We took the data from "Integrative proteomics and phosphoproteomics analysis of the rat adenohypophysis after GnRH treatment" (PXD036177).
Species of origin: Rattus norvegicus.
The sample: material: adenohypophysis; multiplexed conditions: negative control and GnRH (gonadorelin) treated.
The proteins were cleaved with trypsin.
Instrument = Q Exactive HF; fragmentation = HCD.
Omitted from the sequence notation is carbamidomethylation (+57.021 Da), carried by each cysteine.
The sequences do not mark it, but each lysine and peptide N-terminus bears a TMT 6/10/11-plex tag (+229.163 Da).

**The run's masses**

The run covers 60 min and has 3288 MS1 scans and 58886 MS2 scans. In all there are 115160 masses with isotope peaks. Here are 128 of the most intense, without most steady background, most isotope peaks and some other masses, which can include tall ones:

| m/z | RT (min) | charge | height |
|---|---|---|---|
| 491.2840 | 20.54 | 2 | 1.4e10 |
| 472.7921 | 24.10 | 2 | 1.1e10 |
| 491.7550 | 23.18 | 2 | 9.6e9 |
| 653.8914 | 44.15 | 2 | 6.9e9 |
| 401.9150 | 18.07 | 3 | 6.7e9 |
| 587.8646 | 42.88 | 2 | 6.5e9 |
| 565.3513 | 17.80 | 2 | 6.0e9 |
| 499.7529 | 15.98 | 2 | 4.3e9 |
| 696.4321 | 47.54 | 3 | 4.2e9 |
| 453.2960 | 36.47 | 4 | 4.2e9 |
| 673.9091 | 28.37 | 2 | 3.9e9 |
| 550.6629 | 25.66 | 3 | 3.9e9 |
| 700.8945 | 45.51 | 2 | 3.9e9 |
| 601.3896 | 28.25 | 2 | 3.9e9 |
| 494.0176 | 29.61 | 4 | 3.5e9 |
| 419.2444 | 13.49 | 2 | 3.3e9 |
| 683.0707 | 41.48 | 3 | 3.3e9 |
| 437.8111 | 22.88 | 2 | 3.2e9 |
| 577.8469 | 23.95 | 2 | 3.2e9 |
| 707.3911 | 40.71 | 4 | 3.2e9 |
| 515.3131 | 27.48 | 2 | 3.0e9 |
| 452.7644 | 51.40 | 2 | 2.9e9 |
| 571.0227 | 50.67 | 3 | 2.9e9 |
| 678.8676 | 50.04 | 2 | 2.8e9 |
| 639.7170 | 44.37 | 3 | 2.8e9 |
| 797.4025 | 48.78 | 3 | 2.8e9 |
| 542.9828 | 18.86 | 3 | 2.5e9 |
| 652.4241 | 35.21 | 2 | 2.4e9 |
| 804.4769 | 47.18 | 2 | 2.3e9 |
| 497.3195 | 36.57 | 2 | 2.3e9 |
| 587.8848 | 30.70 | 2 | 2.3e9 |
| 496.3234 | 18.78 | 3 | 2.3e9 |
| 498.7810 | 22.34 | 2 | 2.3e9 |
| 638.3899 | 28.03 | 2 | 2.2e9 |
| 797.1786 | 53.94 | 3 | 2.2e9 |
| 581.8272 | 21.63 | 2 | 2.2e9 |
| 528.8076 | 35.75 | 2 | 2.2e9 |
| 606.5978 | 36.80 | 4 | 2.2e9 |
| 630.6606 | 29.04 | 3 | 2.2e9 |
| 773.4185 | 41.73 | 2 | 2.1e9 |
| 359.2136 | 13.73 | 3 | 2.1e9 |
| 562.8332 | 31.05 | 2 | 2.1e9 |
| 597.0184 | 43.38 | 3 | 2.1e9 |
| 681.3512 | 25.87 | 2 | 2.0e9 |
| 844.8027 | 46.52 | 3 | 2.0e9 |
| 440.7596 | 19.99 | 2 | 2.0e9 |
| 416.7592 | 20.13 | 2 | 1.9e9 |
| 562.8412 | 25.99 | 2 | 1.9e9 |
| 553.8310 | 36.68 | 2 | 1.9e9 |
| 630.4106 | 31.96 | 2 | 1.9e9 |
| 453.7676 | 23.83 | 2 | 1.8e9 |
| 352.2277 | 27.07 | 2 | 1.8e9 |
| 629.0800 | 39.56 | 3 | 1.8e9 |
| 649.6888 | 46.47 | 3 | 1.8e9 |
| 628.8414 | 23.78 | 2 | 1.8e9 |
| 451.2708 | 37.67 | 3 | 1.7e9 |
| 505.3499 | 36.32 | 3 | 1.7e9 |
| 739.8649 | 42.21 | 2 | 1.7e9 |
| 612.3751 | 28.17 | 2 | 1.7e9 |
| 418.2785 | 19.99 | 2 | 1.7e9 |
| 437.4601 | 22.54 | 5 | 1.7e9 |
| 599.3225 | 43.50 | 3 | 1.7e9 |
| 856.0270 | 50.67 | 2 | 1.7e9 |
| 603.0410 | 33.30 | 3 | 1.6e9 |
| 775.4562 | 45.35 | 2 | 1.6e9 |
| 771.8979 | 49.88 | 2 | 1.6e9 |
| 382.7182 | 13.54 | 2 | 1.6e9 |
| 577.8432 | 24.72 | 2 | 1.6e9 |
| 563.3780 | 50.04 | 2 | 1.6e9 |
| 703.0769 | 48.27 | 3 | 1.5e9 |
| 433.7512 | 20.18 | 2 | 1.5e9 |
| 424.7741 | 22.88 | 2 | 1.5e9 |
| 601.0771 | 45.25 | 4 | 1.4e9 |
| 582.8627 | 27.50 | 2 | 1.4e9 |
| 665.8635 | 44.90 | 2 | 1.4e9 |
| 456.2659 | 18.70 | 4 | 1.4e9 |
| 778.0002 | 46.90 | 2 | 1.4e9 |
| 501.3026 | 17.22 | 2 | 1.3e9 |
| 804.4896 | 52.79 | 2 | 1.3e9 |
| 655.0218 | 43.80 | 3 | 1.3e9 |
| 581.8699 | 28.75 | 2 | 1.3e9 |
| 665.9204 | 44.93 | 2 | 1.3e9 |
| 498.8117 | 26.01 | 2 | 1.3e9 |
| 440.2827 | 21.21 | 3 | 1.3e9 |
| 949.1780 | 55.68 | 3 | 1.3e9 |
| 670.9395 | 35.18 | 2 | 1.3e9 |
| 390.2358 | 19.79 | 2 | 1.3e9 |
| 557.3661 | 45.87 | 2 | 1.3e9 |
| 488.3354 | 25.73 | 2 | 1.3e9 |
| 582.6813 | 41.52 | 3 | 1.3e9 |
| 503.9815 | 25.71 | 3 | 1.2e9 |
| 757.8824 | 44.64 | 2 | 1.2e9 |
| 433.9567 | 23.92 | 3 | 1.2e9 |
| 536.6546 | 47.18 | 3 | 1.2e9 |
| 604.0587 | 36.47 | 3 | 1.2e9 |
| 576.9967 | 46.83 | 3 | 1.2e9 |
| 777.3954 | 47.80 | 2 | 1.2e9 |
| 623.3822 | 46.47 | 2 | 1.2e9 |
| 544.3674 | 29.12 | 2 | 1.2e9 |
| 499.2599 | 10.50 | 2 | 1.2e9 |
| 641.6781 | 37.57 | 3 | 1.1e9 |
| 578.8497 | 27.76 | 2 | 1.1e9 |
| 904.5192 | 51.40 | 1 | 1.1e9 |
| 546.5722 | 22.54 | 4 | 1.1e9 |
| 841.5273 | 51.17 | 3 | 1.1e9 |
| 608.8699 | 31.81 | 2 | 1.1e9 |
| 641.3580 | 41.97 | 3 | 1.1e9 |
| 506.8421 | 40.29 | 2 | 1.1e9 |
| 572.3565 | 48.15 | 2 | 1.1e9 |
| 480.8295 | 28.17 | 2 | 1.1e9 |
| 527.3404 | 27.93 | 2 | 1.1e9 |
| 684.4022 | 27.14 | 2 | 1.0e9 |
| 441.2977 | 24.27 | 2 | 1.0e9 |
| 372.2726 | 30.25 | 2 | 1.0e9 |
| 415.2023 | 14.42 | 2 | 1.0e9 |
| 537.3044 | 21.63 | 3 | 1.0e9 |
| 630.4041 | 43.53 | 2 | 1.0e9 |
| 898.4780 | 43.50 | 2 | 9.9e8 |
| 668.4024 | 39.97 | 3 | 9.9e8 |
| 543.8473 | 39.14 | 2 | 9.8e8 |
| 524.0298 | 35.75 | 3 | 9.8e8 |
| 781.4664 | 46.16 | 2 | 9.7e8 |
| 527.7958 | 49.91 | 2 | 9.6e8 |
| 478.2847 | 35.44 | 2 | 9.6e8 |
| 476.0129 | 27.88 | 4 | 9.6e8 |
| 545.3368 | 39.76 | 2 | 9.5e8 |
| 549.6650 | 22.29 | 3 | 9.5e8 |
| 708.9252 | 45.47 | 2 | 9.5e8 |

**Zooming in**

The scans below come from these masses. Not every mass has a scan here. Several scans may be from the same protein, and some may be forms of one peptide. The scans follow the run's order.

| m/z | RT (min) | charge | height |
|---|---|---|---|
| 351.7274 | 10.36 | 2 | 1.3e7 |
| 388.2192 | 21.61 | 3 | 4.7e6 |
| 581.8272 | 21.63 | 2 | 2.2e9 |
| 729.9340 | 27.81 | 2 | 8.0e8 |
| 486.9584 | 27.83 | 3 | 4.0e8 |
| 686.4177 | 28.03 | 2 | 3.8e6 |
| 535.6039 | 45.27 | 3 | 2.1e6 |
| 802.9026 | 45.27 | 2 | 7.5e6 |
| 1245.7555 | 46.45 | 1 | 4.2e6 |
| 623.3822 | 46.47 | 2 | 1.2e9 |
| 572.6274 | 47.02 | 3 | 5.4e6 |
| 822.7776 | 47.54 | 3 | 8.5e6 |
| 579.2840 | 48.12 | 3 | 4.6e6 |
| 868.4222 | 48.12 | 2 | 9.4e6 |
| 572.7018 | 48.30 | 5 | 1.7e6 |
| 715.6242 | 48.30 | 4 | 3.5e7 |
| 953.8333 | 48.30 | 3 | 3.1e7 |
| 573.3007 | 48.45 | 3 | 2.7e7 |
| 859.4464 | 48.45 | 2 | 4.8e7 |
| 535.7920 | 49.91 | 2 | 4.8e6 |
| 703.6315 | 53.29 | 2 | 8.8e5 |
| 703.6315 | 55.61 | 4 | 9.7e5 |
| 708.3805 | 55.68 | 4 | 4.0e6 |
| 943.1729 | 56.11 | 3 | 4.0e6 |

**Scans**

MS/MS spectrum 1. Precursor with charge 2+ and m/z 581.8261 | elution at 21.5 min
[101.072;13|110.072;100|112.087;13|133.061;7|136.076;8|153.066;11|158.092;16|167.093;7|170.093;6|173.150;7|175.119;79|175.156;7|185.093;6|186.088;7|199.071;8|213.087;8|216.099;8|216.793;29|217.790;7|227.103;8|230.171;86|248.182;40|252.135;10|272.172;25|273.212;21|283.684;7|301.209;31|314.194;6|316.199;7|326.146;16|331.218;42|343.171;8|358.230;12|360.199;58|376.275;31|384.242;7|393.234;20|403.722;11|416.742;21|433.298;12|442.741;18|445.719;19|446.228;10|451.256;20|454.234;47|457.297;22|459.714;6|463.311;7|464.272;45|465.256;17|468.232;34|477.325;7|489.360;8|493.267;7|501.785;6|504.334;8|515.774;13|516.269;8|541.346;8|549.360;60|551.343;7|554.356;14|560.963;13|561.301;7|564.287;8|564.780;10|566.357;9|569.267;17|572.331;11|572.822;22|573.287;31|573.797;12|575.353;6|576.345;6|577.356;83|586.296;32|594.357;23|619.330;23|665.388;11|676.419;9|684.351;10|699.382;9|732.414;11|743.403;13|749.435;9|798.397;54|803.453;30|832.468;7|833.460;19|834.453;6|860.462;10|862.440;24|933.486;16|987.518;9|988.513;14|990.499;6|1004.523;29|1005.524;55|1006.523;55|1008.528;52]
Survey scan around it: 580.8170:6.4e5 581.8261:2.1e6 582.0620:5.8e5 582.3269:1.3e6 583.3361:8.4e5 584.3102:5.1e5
Fragment assignments: 175.119 [y1] | 360.199 [y3] | 586.296 [y5] | 699.382 [y6] | 862.440 [y7] | 301.209 [b1] | 464.272 [b2] | 577.356 [b3] | 803.453 [b5] | 158.092 [y1-NH3] | 343.171 [y3-NH3] | 569.267 [y5-NH3] | 273.212 [a1] | 549.360 [a3] | 572.822 [precursor-H2O(2+)] | 101.072 [imm. Q] | 112.087 [imm. R-NH3] | 136.076 [imm. Y] | 230.171 [cleaved tag]
Proposed peptides:
#1 AYIPEGQR | 0.99

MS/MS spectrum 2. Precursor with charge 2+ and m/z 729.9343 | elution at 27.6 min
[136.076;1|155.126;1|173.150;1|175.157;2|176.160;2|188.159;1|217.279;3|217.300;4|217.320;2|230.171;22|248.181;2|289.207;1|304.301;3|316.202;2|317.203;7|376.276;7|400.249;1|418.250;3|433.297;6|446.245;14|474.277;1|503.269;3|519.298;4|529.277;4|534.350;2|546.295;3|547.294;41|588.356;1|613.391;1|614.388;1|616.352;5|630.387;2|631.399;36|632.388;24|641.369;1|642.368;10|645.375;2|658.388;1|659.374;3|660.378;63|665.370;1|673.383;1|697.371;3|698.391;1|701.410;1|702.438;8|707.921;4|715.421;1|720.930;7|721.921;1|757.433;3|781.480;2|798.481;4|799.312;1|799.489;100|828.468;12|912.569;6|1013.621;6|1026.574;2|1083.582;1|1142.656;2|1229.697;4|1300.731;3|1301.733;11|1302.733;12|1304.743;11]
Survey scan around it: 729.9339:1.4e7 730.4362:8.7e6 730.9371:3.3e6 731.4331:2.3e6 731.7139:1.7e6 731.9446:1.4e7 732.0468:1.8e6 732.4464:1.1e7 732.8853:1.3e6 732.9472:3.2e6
Fragment assignments: 376.276 [y1] | 433.297 [y2] | 534.350 [y3] | 631.399 [y4] | 702.438 [y5] | 799.489 [y6] | 400.249 [y6(2+)] | 912.569 [y7] | 1013.621 [y8] | 1142.656 [y9] | 317.203 [b1] | 446.245 [b2] | 547.294 [b3] | 660.378 [b4] | 757.433 [b5] | 828.468 [b6] | 1026.574 [b8] | 1083.582 [b9] | 613.391 [y4-H2O] | 781.480 [y6-H2O] | 642.368 [b4-H2O] | 289.207 [a1] | 418.250 [a2] | 519.298 [a3] | 720.930 [precursor-H2O(2+)] | 230.171 [cleaved tag]
Proposed peptides:
#1 SETIPAPTGK | 0.99

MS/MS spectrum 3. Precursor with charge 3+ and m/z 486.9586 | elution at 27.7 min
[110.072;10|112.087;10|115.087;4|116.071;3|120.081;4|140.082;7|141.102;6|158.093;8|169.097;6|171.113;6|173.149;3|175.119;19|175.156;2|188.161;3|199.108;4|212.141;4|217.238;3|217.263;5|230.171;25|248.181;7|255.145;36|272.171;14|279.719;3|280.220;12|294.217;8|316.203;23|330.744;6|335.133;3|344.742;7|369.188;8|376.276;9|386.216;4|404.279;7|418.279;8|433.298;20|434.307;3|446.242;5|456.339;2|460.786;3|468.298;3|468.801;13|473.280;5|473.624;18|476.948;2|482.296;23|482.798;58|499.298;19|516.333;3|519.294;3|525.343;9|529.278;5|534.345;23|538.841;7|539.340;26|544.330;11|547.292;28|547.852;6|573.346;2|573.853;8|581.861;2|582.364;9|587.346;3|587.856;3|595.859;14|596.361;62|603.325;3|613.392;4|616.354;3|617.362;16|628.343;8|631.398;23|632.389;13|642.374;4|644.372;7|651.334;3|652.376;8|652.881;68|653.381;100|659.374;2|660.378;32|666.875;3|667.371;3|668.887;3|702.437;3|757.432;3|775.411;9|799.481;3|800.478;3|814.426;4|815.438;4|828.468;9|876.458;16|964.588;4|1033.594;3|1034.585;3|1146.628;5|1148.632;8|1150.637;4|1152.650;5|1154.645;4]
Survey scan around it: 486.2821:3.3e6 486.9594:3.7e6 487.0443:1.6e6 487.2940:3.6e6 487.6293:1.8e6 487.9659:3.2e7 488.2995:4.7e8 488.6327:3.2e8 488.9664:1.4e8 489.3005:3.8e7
The same neutral mass as scan 2, in a different charge state and at about the same time. Recurring here: scan 2's b5, b6, y1, y2, y3, y4, y5 and y6.
Fragment assignments: 376.276 [y1] | 433.298 [y2] | 534.345 [y3] | 631.398 [y4] | 316.203 [y4(2+)] | 702.437 [y5] | 799.481 [y6] | 446.242 [b2] | 547.292 [b3] | 660.378 [b4] | 757.432 [b5] | 828.468 [b6] | 516.333 [y3-H2O] | 613.392 [y4-H2O] | 529.278 [b3-H2O] | 519.294 [a3] | 230.171 [cleaved tag]
Proposed peptides:
#1 SETIPAPTGK | 0.99

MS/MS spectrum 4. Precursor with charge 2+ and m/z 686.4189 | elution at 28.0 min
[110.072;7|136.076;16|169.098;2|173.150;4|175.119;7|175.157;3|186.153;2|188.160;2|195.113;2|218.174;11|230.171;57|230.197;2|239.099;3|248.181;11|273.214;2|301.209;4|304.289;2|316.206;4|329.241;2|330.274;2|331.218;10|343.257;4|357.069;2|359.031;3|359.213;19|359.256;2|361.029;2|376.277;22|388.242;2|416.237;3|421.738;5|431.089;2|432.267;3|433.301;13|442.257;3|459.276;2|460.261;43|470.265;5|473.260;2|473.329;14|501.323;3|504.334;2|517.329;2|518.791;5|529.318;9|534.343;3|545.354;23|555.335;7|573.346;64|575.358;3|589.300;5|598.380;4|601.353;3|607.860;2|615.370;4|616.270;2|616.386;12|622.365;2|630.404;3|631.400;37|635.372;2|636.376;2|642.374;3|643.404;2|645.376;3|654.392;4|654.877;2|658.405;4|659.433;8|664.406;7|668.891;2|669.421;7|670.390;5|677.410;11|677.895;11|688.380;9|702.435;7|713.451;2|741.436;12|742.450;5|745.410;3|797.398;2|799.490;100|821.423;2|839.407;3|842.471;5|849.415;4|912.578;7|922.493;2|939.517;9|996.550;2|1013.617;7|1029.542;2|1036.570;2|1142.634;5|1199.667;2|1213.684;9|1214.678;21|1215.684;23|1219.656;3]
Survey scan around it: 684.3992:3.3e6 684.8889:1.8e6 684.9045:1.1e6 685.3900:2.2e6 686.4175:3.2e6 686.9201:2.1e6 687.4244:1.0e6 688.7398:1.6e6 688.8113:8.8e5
Compared with scan 3, this peptide measures about 87.03 Da lighter. The peaks in common include that scan's y1, y2, y3, y4, y4(2+), y5 and y6. Moved by the same mass: scan 3's b2 to 359.213 (b1 here), b3 to 460.261 (b2 here), b4 to 573.346 (b3 here), b5 to 670.390 (b4 here), b6 to 741.436 (b5 here).
Fragment assignments: 376.277 [y1] | 433.301 [y2] | 534.343 [y3] | 631.400 [y4] | 316.206 [y4(2+)] | 702.435 [y5] | 799.490 [y6] | 912.578 [y7] | 1013.617 [y8] | 359.213 [b1] | 460.261 [b2] | 573.346 [b3] | 670.390 [b4] | 741.436 [b5] | 996.550 [b8] | 359.256 [y1-NH3] | 442.257 [b2-H2O] | 555.335 [b3-H2O] | 331.218 [a1] | 432.267 [a2] | 545.354 [a3] | 677.410 [precursor-H2O(2+)] | 677.895 [precursor-NH3(2+)] | 169.098 [internal PA] | 230.171 [cleaved tag]
Proposed peptides:
#1 ETIPAPTGK | 0.99

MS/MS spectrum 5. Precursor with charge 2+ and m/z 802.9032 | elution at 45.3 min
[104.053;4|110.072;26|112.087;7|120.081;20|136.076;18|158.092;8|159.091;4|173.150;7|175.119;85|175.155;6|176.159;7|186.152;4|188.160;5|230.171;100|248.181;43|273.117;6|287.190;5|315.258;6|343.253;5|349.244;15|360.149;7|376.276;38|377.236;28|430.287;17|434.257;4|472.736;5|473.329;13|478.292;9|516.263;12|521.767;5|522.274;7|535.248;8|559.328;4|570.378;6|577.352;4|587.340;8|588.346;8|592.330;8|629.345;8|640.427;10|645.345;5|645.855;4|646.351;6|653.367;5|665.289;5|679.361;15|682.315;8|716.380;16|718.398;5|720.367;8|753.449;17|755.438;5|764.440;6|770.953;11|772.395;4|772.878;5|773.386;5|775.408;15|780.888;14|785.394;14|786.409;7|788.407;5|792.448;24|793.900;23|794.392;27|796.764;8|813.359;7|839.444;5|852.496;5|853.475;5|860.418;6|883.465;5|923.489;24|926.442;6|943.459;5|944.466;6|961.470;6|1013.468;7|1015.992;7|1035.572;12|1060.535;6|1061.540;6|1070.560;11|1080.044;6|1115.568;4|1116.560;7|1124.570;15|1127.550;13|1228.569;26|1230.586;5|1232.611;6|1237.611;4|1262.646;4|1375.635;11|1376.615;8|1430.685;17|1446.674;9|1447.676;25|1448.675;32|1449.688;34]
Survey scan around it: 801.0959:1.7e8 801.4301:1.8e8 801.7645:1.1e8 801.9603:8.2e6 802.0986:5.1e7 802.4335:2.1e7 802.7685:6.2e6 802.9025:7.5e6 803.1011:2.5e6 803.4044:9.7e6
Fragment assignments: 175.119 [y1] | 535.248 [y5] | 682.315 [y6] | 813.359 [y7] | 926.442 [y8] | 1013.468 [y9] | 1228.569 [y11] | 377.236 [b1] | 478.292 [b2] | 592.330 [b3] | 679.361 [b4] | 792.448 [b5] | 923.489 [b6] | 1070.560 [b7] | 1430.685 [b11] | 158.092 [y1-NH3] | 273.117 [y2-NH3] | 360.149 [y3-NH3] | 665.289 [y6-NH3] | 349.244 [a1] | 793.900 [precursor-H2O(2+)] | 794.392 [precursor-NH3(2+)] | 104.053 [imm. M] | 112.087 [imm. R-NH3] | 120.081 [imm. F] | 230.171 [cleaved tag]
Proposed peptides:
#1 FTNSLMFGTSDR | 0.99

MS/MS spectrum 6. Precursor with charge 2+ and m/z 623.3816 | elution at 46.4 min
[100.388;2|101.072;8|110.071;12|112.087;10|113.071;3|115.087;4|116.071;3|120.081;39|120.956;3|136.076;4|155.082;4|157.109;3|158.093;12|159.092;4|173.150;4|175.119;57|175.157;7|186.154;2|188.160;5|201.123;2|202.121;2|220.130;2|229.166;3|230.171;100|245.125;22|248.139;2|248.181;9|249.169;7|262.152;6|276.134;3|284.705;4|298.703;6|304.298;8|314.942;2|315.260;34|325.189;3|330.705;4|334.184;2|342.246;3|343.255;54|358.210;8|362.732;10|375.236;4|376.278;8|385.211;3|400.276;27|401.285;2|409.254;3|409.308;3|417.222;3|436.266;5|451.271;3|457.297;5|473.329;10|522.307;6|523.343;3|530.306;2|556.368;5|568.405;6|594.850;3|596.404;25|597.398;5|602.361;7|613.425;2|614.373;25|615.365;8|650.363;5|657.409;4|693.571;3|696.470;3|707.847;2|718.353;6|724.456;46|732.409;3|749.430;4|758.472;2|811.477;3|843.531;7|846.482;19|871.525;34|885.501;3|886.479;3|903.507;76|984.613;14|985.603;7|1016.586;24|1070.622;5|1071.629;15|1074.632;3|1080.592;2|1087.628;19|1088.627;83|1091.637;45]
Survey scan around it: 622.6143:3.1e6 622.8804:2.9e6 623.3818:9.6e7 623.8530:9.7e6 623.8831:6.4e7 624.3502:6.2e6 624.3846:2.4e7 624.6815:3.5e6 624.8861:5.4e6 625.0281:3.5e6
Fragment assignments: 175.119 [y1] | 262.152 [y2] | 375.236 [y3] | 522.307 [y4] | 650.363 [y5] | 749.430 [y6] | 846.482 [y7] | 903.507 [y8] | 343.255 [b1] | 400.276 [b2] | 596.404 [b4] | 724.456 [b5] | 871.525 [b6] | 984.613 [b7] | 1071.629 [b8] | 157.109 [y1-H2O] | 158.093 [y1-NH3] | 245.125 [y2-NH3] | 358.210 [y3-NH3] | 732.409 [y6-NH3] | 885.501 [y8-H2O] | 886.479 [y8-NH3] | 315.260 [a1] | 568.405 [a4] | 843.531 [a6] | 614.373 [precursor-H2O(2+)] | 155.082 [internal GP] | 201.123 [internal LS] | 248.139 [internal QF-CO] | 276.134 [internal QF] | 325.189 [internal PVQ] | 101.072 [imm. Q] | 112.087 [imm. R-NH3] | 120.081 [imm. F] | 230.171 [cleaved tag]
Proposed peptides:
#1 LGPVQFLSR | 0.99

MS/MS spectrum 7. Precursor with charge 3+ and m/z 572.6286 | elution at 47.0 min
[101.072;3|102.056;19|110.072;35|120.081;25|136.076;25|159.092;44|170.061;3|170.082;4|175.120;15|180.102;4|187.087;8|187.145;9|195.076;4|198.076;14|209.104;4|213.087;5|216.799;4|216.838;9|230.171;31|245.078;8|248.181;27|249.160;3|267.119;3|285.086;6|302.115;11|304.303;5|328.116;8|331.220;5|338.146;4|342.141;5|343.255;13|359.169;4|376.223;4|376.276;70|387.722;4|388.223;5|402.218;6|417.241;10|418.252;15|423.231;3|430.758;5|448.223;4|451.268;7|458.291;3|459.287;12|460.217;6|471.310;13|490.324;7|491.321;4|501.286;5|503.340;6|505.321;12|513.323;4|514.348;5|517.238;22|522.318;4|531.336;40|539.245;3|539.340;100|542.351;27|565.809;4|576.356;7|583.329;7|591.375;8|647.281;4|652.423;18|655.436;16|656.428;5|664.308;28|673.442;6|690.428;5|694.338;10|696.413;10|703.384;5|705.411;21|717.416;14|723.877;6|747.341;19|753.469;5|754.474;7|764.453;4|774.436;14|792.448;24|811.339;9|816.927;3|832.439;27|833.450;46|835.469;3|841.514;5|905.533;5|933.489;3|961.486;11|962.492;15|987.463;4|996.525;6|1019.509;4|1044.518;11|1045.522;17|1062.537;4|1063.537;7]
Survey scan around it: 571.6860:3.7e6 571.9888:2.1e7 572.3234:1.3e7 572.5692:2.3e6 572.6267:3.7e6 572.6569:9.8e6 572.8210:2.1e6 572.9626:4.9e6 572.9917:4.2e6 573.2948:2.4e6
Fragment assignments: 175.120 [y1] | 359.169 [y3] | 460.217 [y4] | 517.238 [y5] | 664.308 [y6] | 811.339 [y7] | 343.255 [b1] | 490.324 [b2] | 591.375 [b3] | 705.411 [b4] | 792.448 [b5] | 905.533 [b6] | 342.141 [y3-NH3] | 647.281 [y6-NH3] | 747.341 [y7-CH4SO] | 774.436 [b5-H2O] | 764.453 [a5] | 120.081 [imm. F] | 230.171 [cleaved tag]
Proposed peptides:
#1 IFTNSLM(+15.99)FGTS(-18.01)DR | 0.55
#2 IFTNSLM(+15.99)FGTSD(-18.01)R | 0.30

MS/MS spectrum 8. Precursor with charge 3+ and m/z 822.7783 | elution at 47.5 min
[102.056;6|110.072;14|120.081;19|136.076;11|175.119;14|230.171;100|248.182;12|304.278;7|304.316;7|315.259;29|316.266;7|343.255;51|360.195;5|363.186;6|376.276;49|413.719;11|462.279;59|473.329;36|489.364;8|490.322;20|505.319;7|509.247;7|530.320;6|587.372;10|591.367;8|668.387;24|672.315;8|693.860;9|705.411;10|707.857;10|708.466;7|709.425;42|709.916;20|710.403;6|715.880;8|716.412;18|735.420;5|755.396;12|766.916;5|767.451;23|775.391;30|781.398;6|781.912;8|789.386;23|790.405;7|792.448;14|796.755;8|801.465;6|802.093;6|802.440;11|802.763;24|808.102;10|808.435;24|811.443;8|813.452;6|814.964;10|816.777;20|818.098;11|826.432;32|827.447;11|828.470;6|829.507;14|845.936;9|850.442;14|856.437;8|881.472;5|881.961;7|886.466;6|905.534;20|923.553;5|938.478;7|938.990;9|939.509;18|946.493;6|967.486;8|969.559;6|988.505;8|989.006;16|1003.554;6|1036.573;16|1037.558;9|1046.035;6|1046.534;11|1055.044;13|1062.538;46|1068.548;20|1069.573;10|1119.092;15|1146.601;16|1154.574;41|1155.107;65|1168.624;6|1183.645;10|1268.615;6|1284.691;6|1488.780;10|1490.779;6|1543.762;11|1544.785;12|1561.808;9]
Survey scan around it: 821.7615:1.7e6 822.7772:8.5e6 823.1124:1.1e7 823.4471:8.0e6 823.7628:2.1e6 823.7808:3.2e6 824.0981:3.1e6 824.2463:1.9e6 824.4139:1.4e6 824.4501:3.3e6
Fragment assignments: 376.276 [y1] | 505.319 [y2] | 668.387 [y3] | 767.451 [y4] | 923.553 [y5] | 462.279 [y5(2+)] | 715.880 [y10(2+)] | 1561.808 [y11] | 781.398 [y11(2+)] | 938.478 [y14(2+)] | 989.006 [y15(2+)] | 1062.538 [y16(2+)] | 343.255 [b1] | 490.322 [b2] | 591.367 [b3] | 705.411 [b4] | 792.448 [b5] | 905.534 [b6] | 1036.573 [b7] | 1183.645 [b8] | 1543.762 [b12] | 850.442 [b13(2+)] | 1046.035 [b16(2+)] | 1544.785 [y11-NH3] | 315.259 [a1] | 816.777 [precursor-H2O(3+)] | 102.056 [imm. E] | 120.081 [imm. F] | 136.076 [imm. Y] | 230.171 [cleaved tag] | 1046.534 [b16(2+) M+1]
Proposed peptides:
#1 IFTNSLMFGTSDRVYEK | 0.99

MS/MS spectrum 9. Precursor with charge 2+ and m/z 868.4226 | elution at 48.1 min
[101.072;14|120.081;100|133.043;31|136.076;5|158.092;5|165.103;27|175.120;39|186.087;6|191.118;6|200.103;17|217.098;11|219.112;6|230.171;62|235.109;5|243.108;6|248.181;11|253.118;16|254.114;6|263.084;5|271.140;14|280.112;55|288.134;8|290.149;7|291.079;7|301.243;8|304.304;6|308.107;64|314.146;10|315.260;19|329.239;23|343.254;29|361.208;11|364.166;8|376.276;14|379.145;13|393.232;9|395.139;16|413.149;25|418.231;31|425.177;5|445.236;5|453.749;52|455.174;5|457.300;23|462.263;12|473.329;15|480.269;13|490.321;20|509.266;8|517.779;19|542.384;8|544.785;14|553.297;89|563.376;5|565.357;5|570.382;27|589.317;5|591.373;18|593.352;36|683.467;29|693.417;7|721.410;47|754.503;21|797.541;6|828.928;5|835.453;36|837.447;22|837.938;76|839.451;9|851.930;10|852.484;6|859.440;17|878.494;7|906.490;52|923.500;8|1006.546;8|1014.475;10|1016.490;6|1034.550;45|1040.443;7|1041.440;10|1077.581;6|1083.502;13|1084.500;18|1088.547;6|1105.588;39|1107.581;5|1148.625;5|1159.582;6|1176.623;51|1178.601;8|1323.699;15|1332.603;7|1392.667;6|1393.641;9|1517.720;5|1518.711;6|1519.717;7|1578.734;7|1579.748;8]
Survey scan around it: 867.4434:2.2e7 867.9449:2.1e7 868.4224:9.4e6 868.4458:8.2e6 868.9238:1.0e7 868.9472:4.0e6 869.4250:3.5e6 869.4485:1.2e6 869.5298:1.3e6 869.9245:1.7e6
Fragment assignments: 253.118 [y2] | 413.149 [y3] | 393.232 [b1] | 480.269 [b2] | 593.352 [b3] | 721.410 [b4] | 835.453 [b5] | 906.490 [b6] | 1034.550 [b7] | 1105.588 [b8] | 1176.623 [b9] | 1323.699 [b10] | 235.109 [y2-H2O] | 395.139 [y3-H2O] | 565.357 [a3] | 693.417 [a4] | 878.494 [a6] | 1148.625 [a9] | 271.140 [internal AQA] | 290.149 [internal AAF] | 314.146 [internal QNA] | 379.145 [internal AFC] | 455.174 [internal FCF] | 101.072 [imm. Q] | 120.081 [imm. F] | 133.043 [imm. C(cam)] | 136.076 [imm. Y] | 230.171 [cleaved tag]
Proposed peptides:
#1 YSIQNAQAAFCFS | 0.99

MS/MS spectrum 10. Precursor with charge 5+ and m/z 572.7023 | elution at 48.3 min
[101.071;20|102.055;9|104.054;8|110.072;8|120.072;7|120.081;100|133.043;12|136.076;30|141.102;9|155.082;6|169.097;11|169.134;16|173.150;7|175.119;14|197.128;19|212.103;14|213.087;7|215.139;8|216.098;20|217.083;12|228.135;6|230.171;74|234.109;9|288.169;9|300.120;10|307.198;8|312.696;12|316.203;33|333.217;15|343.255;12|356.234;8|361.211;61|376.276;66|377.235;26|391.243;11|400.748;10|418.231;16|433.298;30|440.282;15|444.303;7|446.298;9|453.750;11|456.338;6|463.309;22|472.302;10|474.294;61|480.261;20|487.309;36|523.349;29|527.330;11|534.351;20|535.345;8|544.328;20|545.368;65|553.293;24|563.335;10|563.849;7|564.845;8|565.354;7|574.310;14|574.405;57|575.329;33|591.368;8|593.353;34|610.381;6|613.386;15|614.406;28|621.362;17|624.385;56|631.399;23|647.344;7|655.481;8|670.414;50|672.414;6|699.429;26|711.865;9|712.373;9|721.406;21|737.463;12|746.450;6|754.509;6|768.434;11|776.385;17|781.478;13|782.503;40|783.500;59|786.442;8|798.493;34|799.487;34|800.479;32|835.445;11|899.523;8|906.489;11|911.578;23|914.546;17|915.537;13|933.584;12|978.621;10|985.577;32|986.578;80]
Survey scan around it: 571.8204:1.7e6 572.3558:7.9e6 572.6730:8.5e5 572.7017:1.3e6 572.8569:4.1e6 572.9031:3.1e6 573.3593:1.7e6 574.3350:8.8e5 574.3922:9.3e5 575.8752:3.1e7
Relative to scan 9, the neutral mass is about 1123.64 Da heavier. The peaks in common include that scan's b2, b3, b4, b5 and b6.
Fragment assignments: 376.276 [y1] | 433.298 [y2] | 534.351 [y3] | 631.399 [y4] | 316.203 [y4(2+)] | 799.487 [y6] | 480.261 [b2] | 593.353 [b3] | 721.406 [b4] | 835.445 [b5] | 906.489 [b6] | 613.386 [y4-H2O] | 307.198 [y4-H2O(2+)] | 781.478 [y6-H2O] | 391.243 [y6-H2O(2+)] | 565.354 [a3] | 101.071 [imm. Q] | 102.055 [imm. E] | 120.081 [imm. F] | 133.043 [imm. C(cam)] | 136.076 [imm. Y] | 230.171 [cleaved tag]
Proposed peptides:
#1 YSIQNAQAAFCFSETIPAPTGK | 0.90

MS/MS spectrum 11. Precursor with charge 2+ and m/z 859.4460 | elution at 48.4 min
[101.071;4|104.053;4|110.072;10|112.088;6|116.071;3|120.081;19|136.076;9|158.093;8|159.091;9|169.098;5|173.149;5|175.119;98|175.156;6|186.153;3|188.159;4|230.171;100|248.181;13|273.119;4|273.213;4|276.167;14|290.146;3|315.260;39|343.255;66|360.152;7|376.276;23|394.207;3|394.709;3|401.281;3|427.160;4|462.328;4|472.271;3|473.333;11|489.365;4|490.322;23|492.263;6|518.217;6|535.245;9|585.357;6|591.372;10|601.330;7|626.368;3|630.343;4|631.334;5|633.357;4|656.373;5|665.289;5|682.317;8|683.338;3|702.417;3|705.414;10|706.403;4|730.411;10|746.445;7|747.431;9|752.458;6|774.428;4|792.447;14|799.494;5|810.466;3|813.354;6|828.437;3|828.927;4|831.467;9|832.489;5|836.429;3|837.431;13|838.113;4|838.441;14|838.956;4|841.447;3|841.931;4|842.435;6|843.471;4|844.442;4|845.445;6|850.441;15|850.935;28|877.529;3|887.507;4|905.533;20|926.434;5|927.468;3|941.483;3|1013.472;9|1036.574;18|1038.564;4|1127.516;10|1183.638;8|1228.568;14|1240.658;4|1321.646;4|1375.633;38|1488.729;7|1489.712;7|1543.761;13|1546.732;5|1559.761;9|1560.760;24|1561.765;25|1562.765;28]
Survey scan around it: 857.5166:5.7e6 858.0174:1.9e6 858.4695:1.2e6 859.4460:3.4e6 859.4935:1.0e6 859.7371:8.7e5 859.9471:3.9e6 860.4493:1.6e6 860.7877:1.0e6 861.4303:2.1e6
Relative to scan 5, this peptide measures about 113.09 Da heavier. The peaks in common include that scan's y1, y5, y6, y7, y8, y9 and y11. Shifted by that mass: that scan's b1 to 490.322 (b2 here), b2 to 591.372 (b3 here), b3 to 705.414 (b4 here), b4 to 792.447 (b5 here), b5 to 905.533 (b6 here).
Fragment assignments: 175.119 [y1] | 290.146 [y2] | 535.245 [y5] | 682.317 [y6] | 813.354 [y7] | 926.434 [y8] | 1013.472 [y9] | 1127.516 [y10] | 1228.568 [y11] | 1375.633 [y12] | 343.255 [b1] | 490.322 [b2] | 591.372 [b3] | 705.414 [b4] | 792.447 [b5] | 905.533 [b6] | 1036.574 [b7] | 1183.638 [b8] | 1240.658 [b9] | 1543.761 [b12] | 158.093 [y1-NH3] | 273.119 [y2-NH3] | 360.152 [y3-NH3] | 518.217 [y5-NH3] | 665.289 [y6-NH3] | 774.428 [b5-H2O] | 315.260 [a1] | 462.328 [a2] | 850.441 [precursor-H2O(2+)] | 850.935 [precursor-NH3(2+)] | 104.053 [imm. M] | 112.088 [imm. R-NH3] | 120.081 [imm. F] | 230.171 [cleaved tag]
Proposed peptides:
#1 IFTNSLMFGTSDR | 0.99

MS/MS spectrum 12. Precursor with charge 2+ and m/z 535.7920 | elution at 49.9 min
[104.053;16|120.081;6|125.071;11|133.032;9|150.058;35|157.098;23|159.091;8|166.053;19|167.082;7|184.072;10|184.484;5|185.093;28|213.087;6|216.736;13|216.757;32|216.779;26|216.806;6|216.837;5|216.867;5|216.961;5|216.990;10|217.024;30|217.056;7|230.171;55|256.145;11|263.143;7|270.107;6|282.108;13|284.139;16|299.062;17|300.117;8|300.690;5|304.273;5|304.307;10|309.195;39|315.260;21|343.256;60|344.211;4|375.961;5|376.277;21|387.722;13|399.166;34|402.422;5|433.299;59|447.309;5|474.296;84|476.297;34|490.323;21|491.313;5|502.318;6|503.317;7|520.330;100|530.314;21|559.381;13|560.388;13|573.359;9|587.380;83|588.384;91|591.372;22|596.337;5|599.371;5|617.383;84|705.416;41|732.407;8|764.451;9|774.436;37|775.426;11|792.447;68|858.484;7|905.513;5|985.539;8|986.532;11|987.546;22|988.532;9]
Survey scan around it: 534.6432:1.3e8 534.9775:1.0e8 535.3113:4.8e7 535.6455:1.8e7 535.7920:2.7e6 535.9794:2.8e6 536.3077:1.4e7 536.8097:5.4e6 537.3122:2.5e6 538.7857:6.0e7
Compared with scan 11, the neutral mass is about 647.31 Da lighter. The peaks in common include that scan's b1, b2, b3, b4 and b5.
Fragment assignments: 166.053 [y1] | 343.256 [b1] | 490.323 [b2] | 591.372 [b3] | 705.416 [b4] | 792.447 [b5] | 573.359 [b3-H2O] | 774.436 [b5-H2O] | 775.426 [b5-NH3] | 315.260 [a1] | 764.451 [a5] | 104.053 [imm. M] | 120.081 [imm. F] | 230.171 [cleaved tag]
Proposed peptides:
#1 IFTNSLM(+15.99) | 0.99

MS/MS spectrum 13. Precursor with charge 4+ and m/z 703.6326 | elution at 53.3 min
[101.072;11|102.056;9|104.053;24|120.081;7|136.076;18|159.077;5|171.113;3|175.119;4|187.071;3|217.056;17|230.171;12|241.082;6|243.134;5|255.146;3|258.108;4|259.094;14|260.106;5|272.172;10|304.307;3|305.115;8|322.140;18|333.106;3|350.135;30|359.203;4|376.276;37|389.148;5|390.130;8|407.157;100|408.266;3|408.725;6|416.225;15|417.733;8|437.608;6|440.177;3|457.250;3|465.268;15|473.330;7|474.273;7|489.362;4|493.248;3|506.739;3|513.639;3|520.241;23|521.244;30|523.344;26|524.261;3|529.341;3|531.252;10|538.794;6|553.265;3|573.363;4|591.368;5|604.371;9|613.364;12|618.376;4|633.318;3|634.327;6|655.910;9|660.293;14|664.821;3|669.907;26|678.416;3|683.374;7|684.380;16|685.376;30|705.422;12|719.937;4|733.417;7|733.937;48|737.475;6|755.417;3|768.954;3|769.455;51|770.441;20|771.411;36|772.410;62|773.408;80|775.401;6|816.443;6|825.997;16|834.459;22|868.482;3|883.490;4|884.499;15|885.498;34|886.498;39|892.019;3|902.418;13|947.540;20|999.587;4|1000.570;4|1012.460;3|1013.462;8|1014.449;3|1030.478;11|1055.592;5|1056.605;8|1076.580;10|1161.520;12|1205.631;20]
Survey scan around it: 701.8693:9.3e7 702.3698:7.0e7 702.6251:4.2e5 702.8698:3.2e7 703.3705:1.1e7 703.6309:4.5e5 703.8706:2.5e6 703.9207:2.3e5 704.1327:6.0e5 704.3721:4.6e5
Fragment assignments: 175.119 [y1] | 272.172 [y2] | 359.203 [y3] | 416.225 [y4] | 531.252 [y5] | 660.293 [y6] | 902.418 [y8] | 1030.478 [y9] | 1161.520 [y10] | 408.266 [b3(2+)] | 529.341 [b5(2+)] | 613.364 [b7(2+)] | 669.907 [b8(2+)] | 733.937 [b9(2+)] | 769.455 [b10(2+)] | 825.997 [b11(2+)] | 255.146 [y2-NH3] | 322.140 [y6-NH3(2+)] | 1012.460 [y9-H2O] | 1013.462 [y9-NH3] | 506.739 [y9-H2O(2+)] | 664.821 [y12-NH3(2+)] | 389.148 [internal MQE] | 101.072 [imm. Q] | 102.056 [imm. E] | 104.053 [imm. M] | 230.171 [cleaved tag]
Proposed peptides:
#1 LKDLEE(-18.01)GIQALMQELEDGSPR | 0.55
#2 LKDLE(-18.01)EGIQALMQELEDGSPR | 0.20
#3 LKD(-18.01)LEEGIQALMQELEDGSPR | 0.15

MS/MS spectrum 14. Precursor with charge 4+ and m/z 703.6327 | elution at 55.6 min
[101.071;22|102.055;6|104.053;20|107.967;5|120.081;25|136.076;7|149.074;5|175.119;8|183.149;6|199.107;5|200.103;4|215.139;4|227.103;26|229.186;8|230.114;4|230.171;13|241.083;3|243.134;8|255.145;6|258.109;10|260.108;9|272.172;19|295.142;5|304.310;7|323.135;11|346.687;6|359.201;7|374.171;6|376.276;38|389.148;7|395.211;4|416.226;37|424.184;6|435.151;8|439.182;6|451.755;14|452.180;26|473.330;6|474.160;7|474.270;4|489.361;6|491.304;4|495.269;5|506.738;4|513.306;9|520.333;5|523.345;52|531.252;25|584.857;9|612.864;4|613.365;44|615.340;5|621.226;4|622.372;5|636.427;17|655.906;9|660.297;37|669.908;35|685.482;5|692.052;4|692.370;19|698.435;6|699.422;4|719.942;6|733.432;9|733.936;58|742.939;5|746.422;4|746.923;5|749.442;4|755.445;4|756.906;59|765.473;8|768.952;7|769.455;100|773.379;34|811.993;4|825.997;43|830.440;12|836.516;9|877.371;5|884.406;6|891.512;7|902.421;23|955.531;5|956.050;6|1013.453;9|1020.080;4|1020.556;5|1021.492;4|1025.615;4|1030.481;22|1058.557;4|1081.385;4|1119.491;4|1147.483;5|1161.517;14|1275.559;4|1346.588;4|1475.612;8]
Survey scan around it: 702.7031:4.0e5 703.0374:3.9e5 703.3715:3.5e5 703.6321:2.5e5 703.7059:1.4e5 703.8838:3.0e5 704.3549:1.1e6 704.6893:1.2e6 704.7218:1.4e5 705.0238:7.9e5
Fragment assignments: none made
Proposed peptides: not identified

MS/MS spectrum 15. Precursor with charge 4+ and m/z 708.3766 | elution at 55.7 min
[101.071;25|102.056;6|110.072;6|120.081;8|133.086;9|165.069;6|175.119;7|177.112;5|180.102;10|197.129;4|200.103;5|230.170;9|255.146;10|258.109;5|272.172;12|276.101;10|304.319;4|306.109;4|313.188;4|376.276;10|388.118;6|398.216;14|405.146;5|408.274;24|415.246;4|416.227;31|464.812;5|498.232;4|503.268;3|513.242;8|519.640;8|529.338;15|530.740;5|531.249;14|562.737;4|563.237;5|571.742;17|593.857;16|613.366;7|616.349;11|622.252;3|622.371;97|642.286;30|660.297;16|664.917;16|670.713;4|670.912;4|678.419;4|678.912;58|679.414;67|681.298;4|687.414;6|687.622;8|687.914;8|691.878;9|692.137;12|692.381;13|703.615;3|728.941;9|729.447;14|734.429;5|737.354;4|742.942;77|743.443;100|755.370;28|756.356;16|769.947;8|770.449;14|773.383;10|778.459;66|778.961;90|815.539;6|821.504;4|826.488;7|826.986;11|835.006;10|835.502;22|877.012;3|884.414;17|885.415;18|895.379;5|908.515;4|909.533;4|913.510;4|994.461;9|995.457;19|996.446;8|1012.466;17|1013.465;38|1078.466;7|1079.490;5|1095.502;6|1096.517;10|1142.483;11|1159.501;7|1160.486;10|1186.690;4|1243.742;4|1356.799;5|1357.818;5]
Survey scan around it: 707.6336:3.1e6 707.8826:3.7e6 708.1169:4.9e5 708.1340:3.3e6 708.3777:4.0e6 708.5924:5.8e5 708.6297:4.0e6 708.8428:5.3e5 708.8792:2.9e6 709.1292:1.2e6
Fragment assignments: 175.119 [y1] | 272.172 [y2] | 180.102 [y3(2+)] | 416.227 [y4] | 531.249 [y5] | 660.297 [y6] | 773.383 [y7] | 737.354 [y13(2+)] | 815.539 [b3] | 408.274 [b3(2+)] | 464.812 [b4(2+)] | 529.338 [b5(2+)] | 593.857 [b6(2+)] | 1243.742 [b7] | 622.371 [b7(2+)] | 1356.799 [b8] | 678.912 [b8(2+)] | 742.942 [b9(2+)] | 778.459 [b10(2+)] | 835.006 [b11(2+)] | 255.146 [y2-NH3] | 398.216 [y4-H2O] | 200.103 [y4-NH3(2+)] | 513.242 [y5-H2O] | 642.286 [y6-H2O] | 755.370 [y7-H2O] | 756.356 [y7-NH3] | 884.414 [y8-H2O] | 1012.466 [y9-H2O] | 1013.465 [y9-NH3] | 613.366 [b7-H2O(2+)] | 734.429 [b9-NH3(2+)] | 769.947 [b10-NH3(2+)] | 826.488 [b11-NH3(2+)] | 258.109 [internal QE] | 313.188 [internal IQA] | 101.071 [imm. Q] | 102.056 [imm. E] | 230.170 [cleaved tag] | 679.414 [b8(2+) M+1] | 743.443 [b9(2+) M+1] | 770.449 [b10-NH3(2+) M+1] | 778.961 [b10(2+) M+1] | 826.986 [b11-NH3(2+) M+1] | 835.502 [b11(2+) M+1] | 885.415 [y8-H2O M+1]
Proposed peptides:
#1 LKDLEEGIQALMQELEDGSPR picked at isotope +1 | 0.75
#2 LKDLEEGIQALMQ(+0.98)ELEDGSPR | 0.05

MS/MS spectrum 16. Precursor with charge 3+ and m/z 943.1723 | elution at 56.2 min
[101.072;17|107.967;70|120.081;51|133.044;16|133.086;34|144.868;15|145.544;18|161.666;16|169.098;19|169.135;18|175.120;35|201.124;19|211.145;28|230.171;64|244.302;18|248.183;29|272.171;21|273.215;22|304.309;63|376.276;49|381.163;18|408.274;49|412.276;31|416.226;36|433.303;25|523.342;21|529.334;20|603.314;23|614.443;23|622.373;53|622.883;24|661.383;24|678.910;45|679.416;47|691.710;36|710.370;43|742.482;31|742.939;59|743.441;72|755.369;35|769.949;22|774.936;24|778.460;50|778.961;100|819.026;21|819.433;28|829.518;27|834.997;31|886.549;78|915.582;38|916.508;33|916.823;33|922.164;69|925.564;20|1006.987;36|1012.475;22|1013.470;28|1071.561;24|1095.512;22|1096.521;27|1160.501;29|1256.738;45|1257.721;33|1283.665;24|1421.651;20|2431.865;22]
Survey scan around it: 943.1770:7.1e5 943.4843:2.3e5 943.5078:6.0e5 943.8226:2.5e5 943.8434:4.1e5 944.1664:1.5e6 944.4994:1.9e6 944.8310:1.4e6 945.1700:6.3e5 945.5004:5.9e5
Fragment assignments: 175.120 [y1] | 272.171 [y2] | 416.226 [y4] | 755.369 [y7] | 1012.475 [y9] | 1006.987 [y18(2+)] | 408.274 [b3(2+)] | 529.334 [b5(2+)] | 622.373 [b7(2+)] | 678.910 [b8(2+)] | 742.939 [b9(2+)] | 778.460 [b10(2+)] | 834.997 [b11(2+)] | 1095.512 [y10-CH4SO] | 769.949 [b10-NH3(2+)] | 101.072 [imm. Q] | 230.171 [cleaved tag] | 679.416 [b8(2+) M+1] | 743.441 [b9(2+) M+1] | 1013.470 [y9 M+1] | 1096.521 [y10-CH4SO M+1]
Proposed peptides:
#1 LKDLEEGIQALM(+15.99)QELED(-18.01)GSPR | 0.50
#2 LKDLEEGIQALM(+15.99)QELE(-18.01)DGSPR | 0.35

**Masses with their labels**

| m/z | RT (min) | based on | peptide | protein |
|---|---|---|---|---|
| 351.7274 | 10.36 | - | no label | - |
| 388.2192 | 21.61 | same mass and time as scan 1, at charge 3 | AYIPEGQR | Gh1 |
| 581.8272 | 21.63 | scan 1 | AYIPEGQR | Gh1 |
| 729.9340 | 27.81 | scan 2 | SETIPAPTGK | Gh1 |
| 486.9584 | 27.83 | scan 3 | SETIPAPTGK | Gh1 |
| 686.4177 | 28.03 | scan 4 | ETIPAPTGK | Gh1 |
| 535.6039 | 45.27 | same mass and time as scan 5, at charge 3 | FTNSLMFGTSDR | Gh1 |
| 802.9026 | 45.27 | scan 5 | FTNSLMFGTSDR | Gh1 |
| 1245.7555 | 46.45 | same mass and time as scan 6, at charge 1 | LGPVQFLSR | Gh1 |
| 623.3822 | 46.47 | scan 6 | LGPVQFLSR | Gh1 |
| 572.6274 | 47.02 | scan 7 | IFTNSLM(+15.99)FGTS(-18.01)DR (site uncertain) | Gh1 |
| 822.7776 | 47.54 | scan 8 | IFTNSLMFGTSDRVYEK | Gh1 |
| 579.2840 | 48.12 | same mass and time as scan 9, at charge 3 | YSIQNAQAAFCFS | Gh1 |
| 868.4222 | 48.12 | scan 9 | YSIQNAQAAFCFS | Gh1 |
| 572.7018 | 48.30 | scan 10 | YSIQNAQAAFCFSETIPAPTGK | Gh1 |
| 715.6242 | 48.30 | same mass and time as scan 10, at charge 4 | YSIQNAQAAFCFSETIPAPTGK | Gh1 |
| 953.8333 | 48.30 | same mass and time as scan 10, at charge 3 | YSIQNAQAAFCFSETIPAPTGK | Gh1 |
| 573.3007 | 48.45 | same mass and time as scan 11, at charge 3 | IFTNSLMFGTSDR | Gh1 |
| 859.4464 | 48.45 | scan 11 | IFTNSLMFGTSDR | Gh1 |
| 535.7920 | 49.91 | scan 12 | IFTNSLM(+15.99) | Gh1 |
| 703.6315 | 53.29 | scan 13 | LKDLEE(-18.01)GIQALMQELEDGSPR (site uncertain) | Gh1 |
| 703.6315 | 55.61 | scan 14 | no label | - |
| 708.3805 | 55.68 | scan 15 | LKDLEEGIQALMQELEDGSPR picked at isotope +1 (uncertain) | Gh1, if the peptide is right |
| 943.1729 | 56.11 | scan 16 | LKDLEEGIQALM(+15.99)QELED(-18.01)GSPR (site uncertain) | Gh1 |

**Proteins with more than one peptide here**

- Scans 1, 2, 3, 4, 5, 6, 7, 8, 9, 10, 11, 12, 13 and 16: 11 peptides of Somatotropin (Gh1, P01244). These scans cover residues 60-89 and 112-158 of its 216 residues. Scan 15 may belong here too.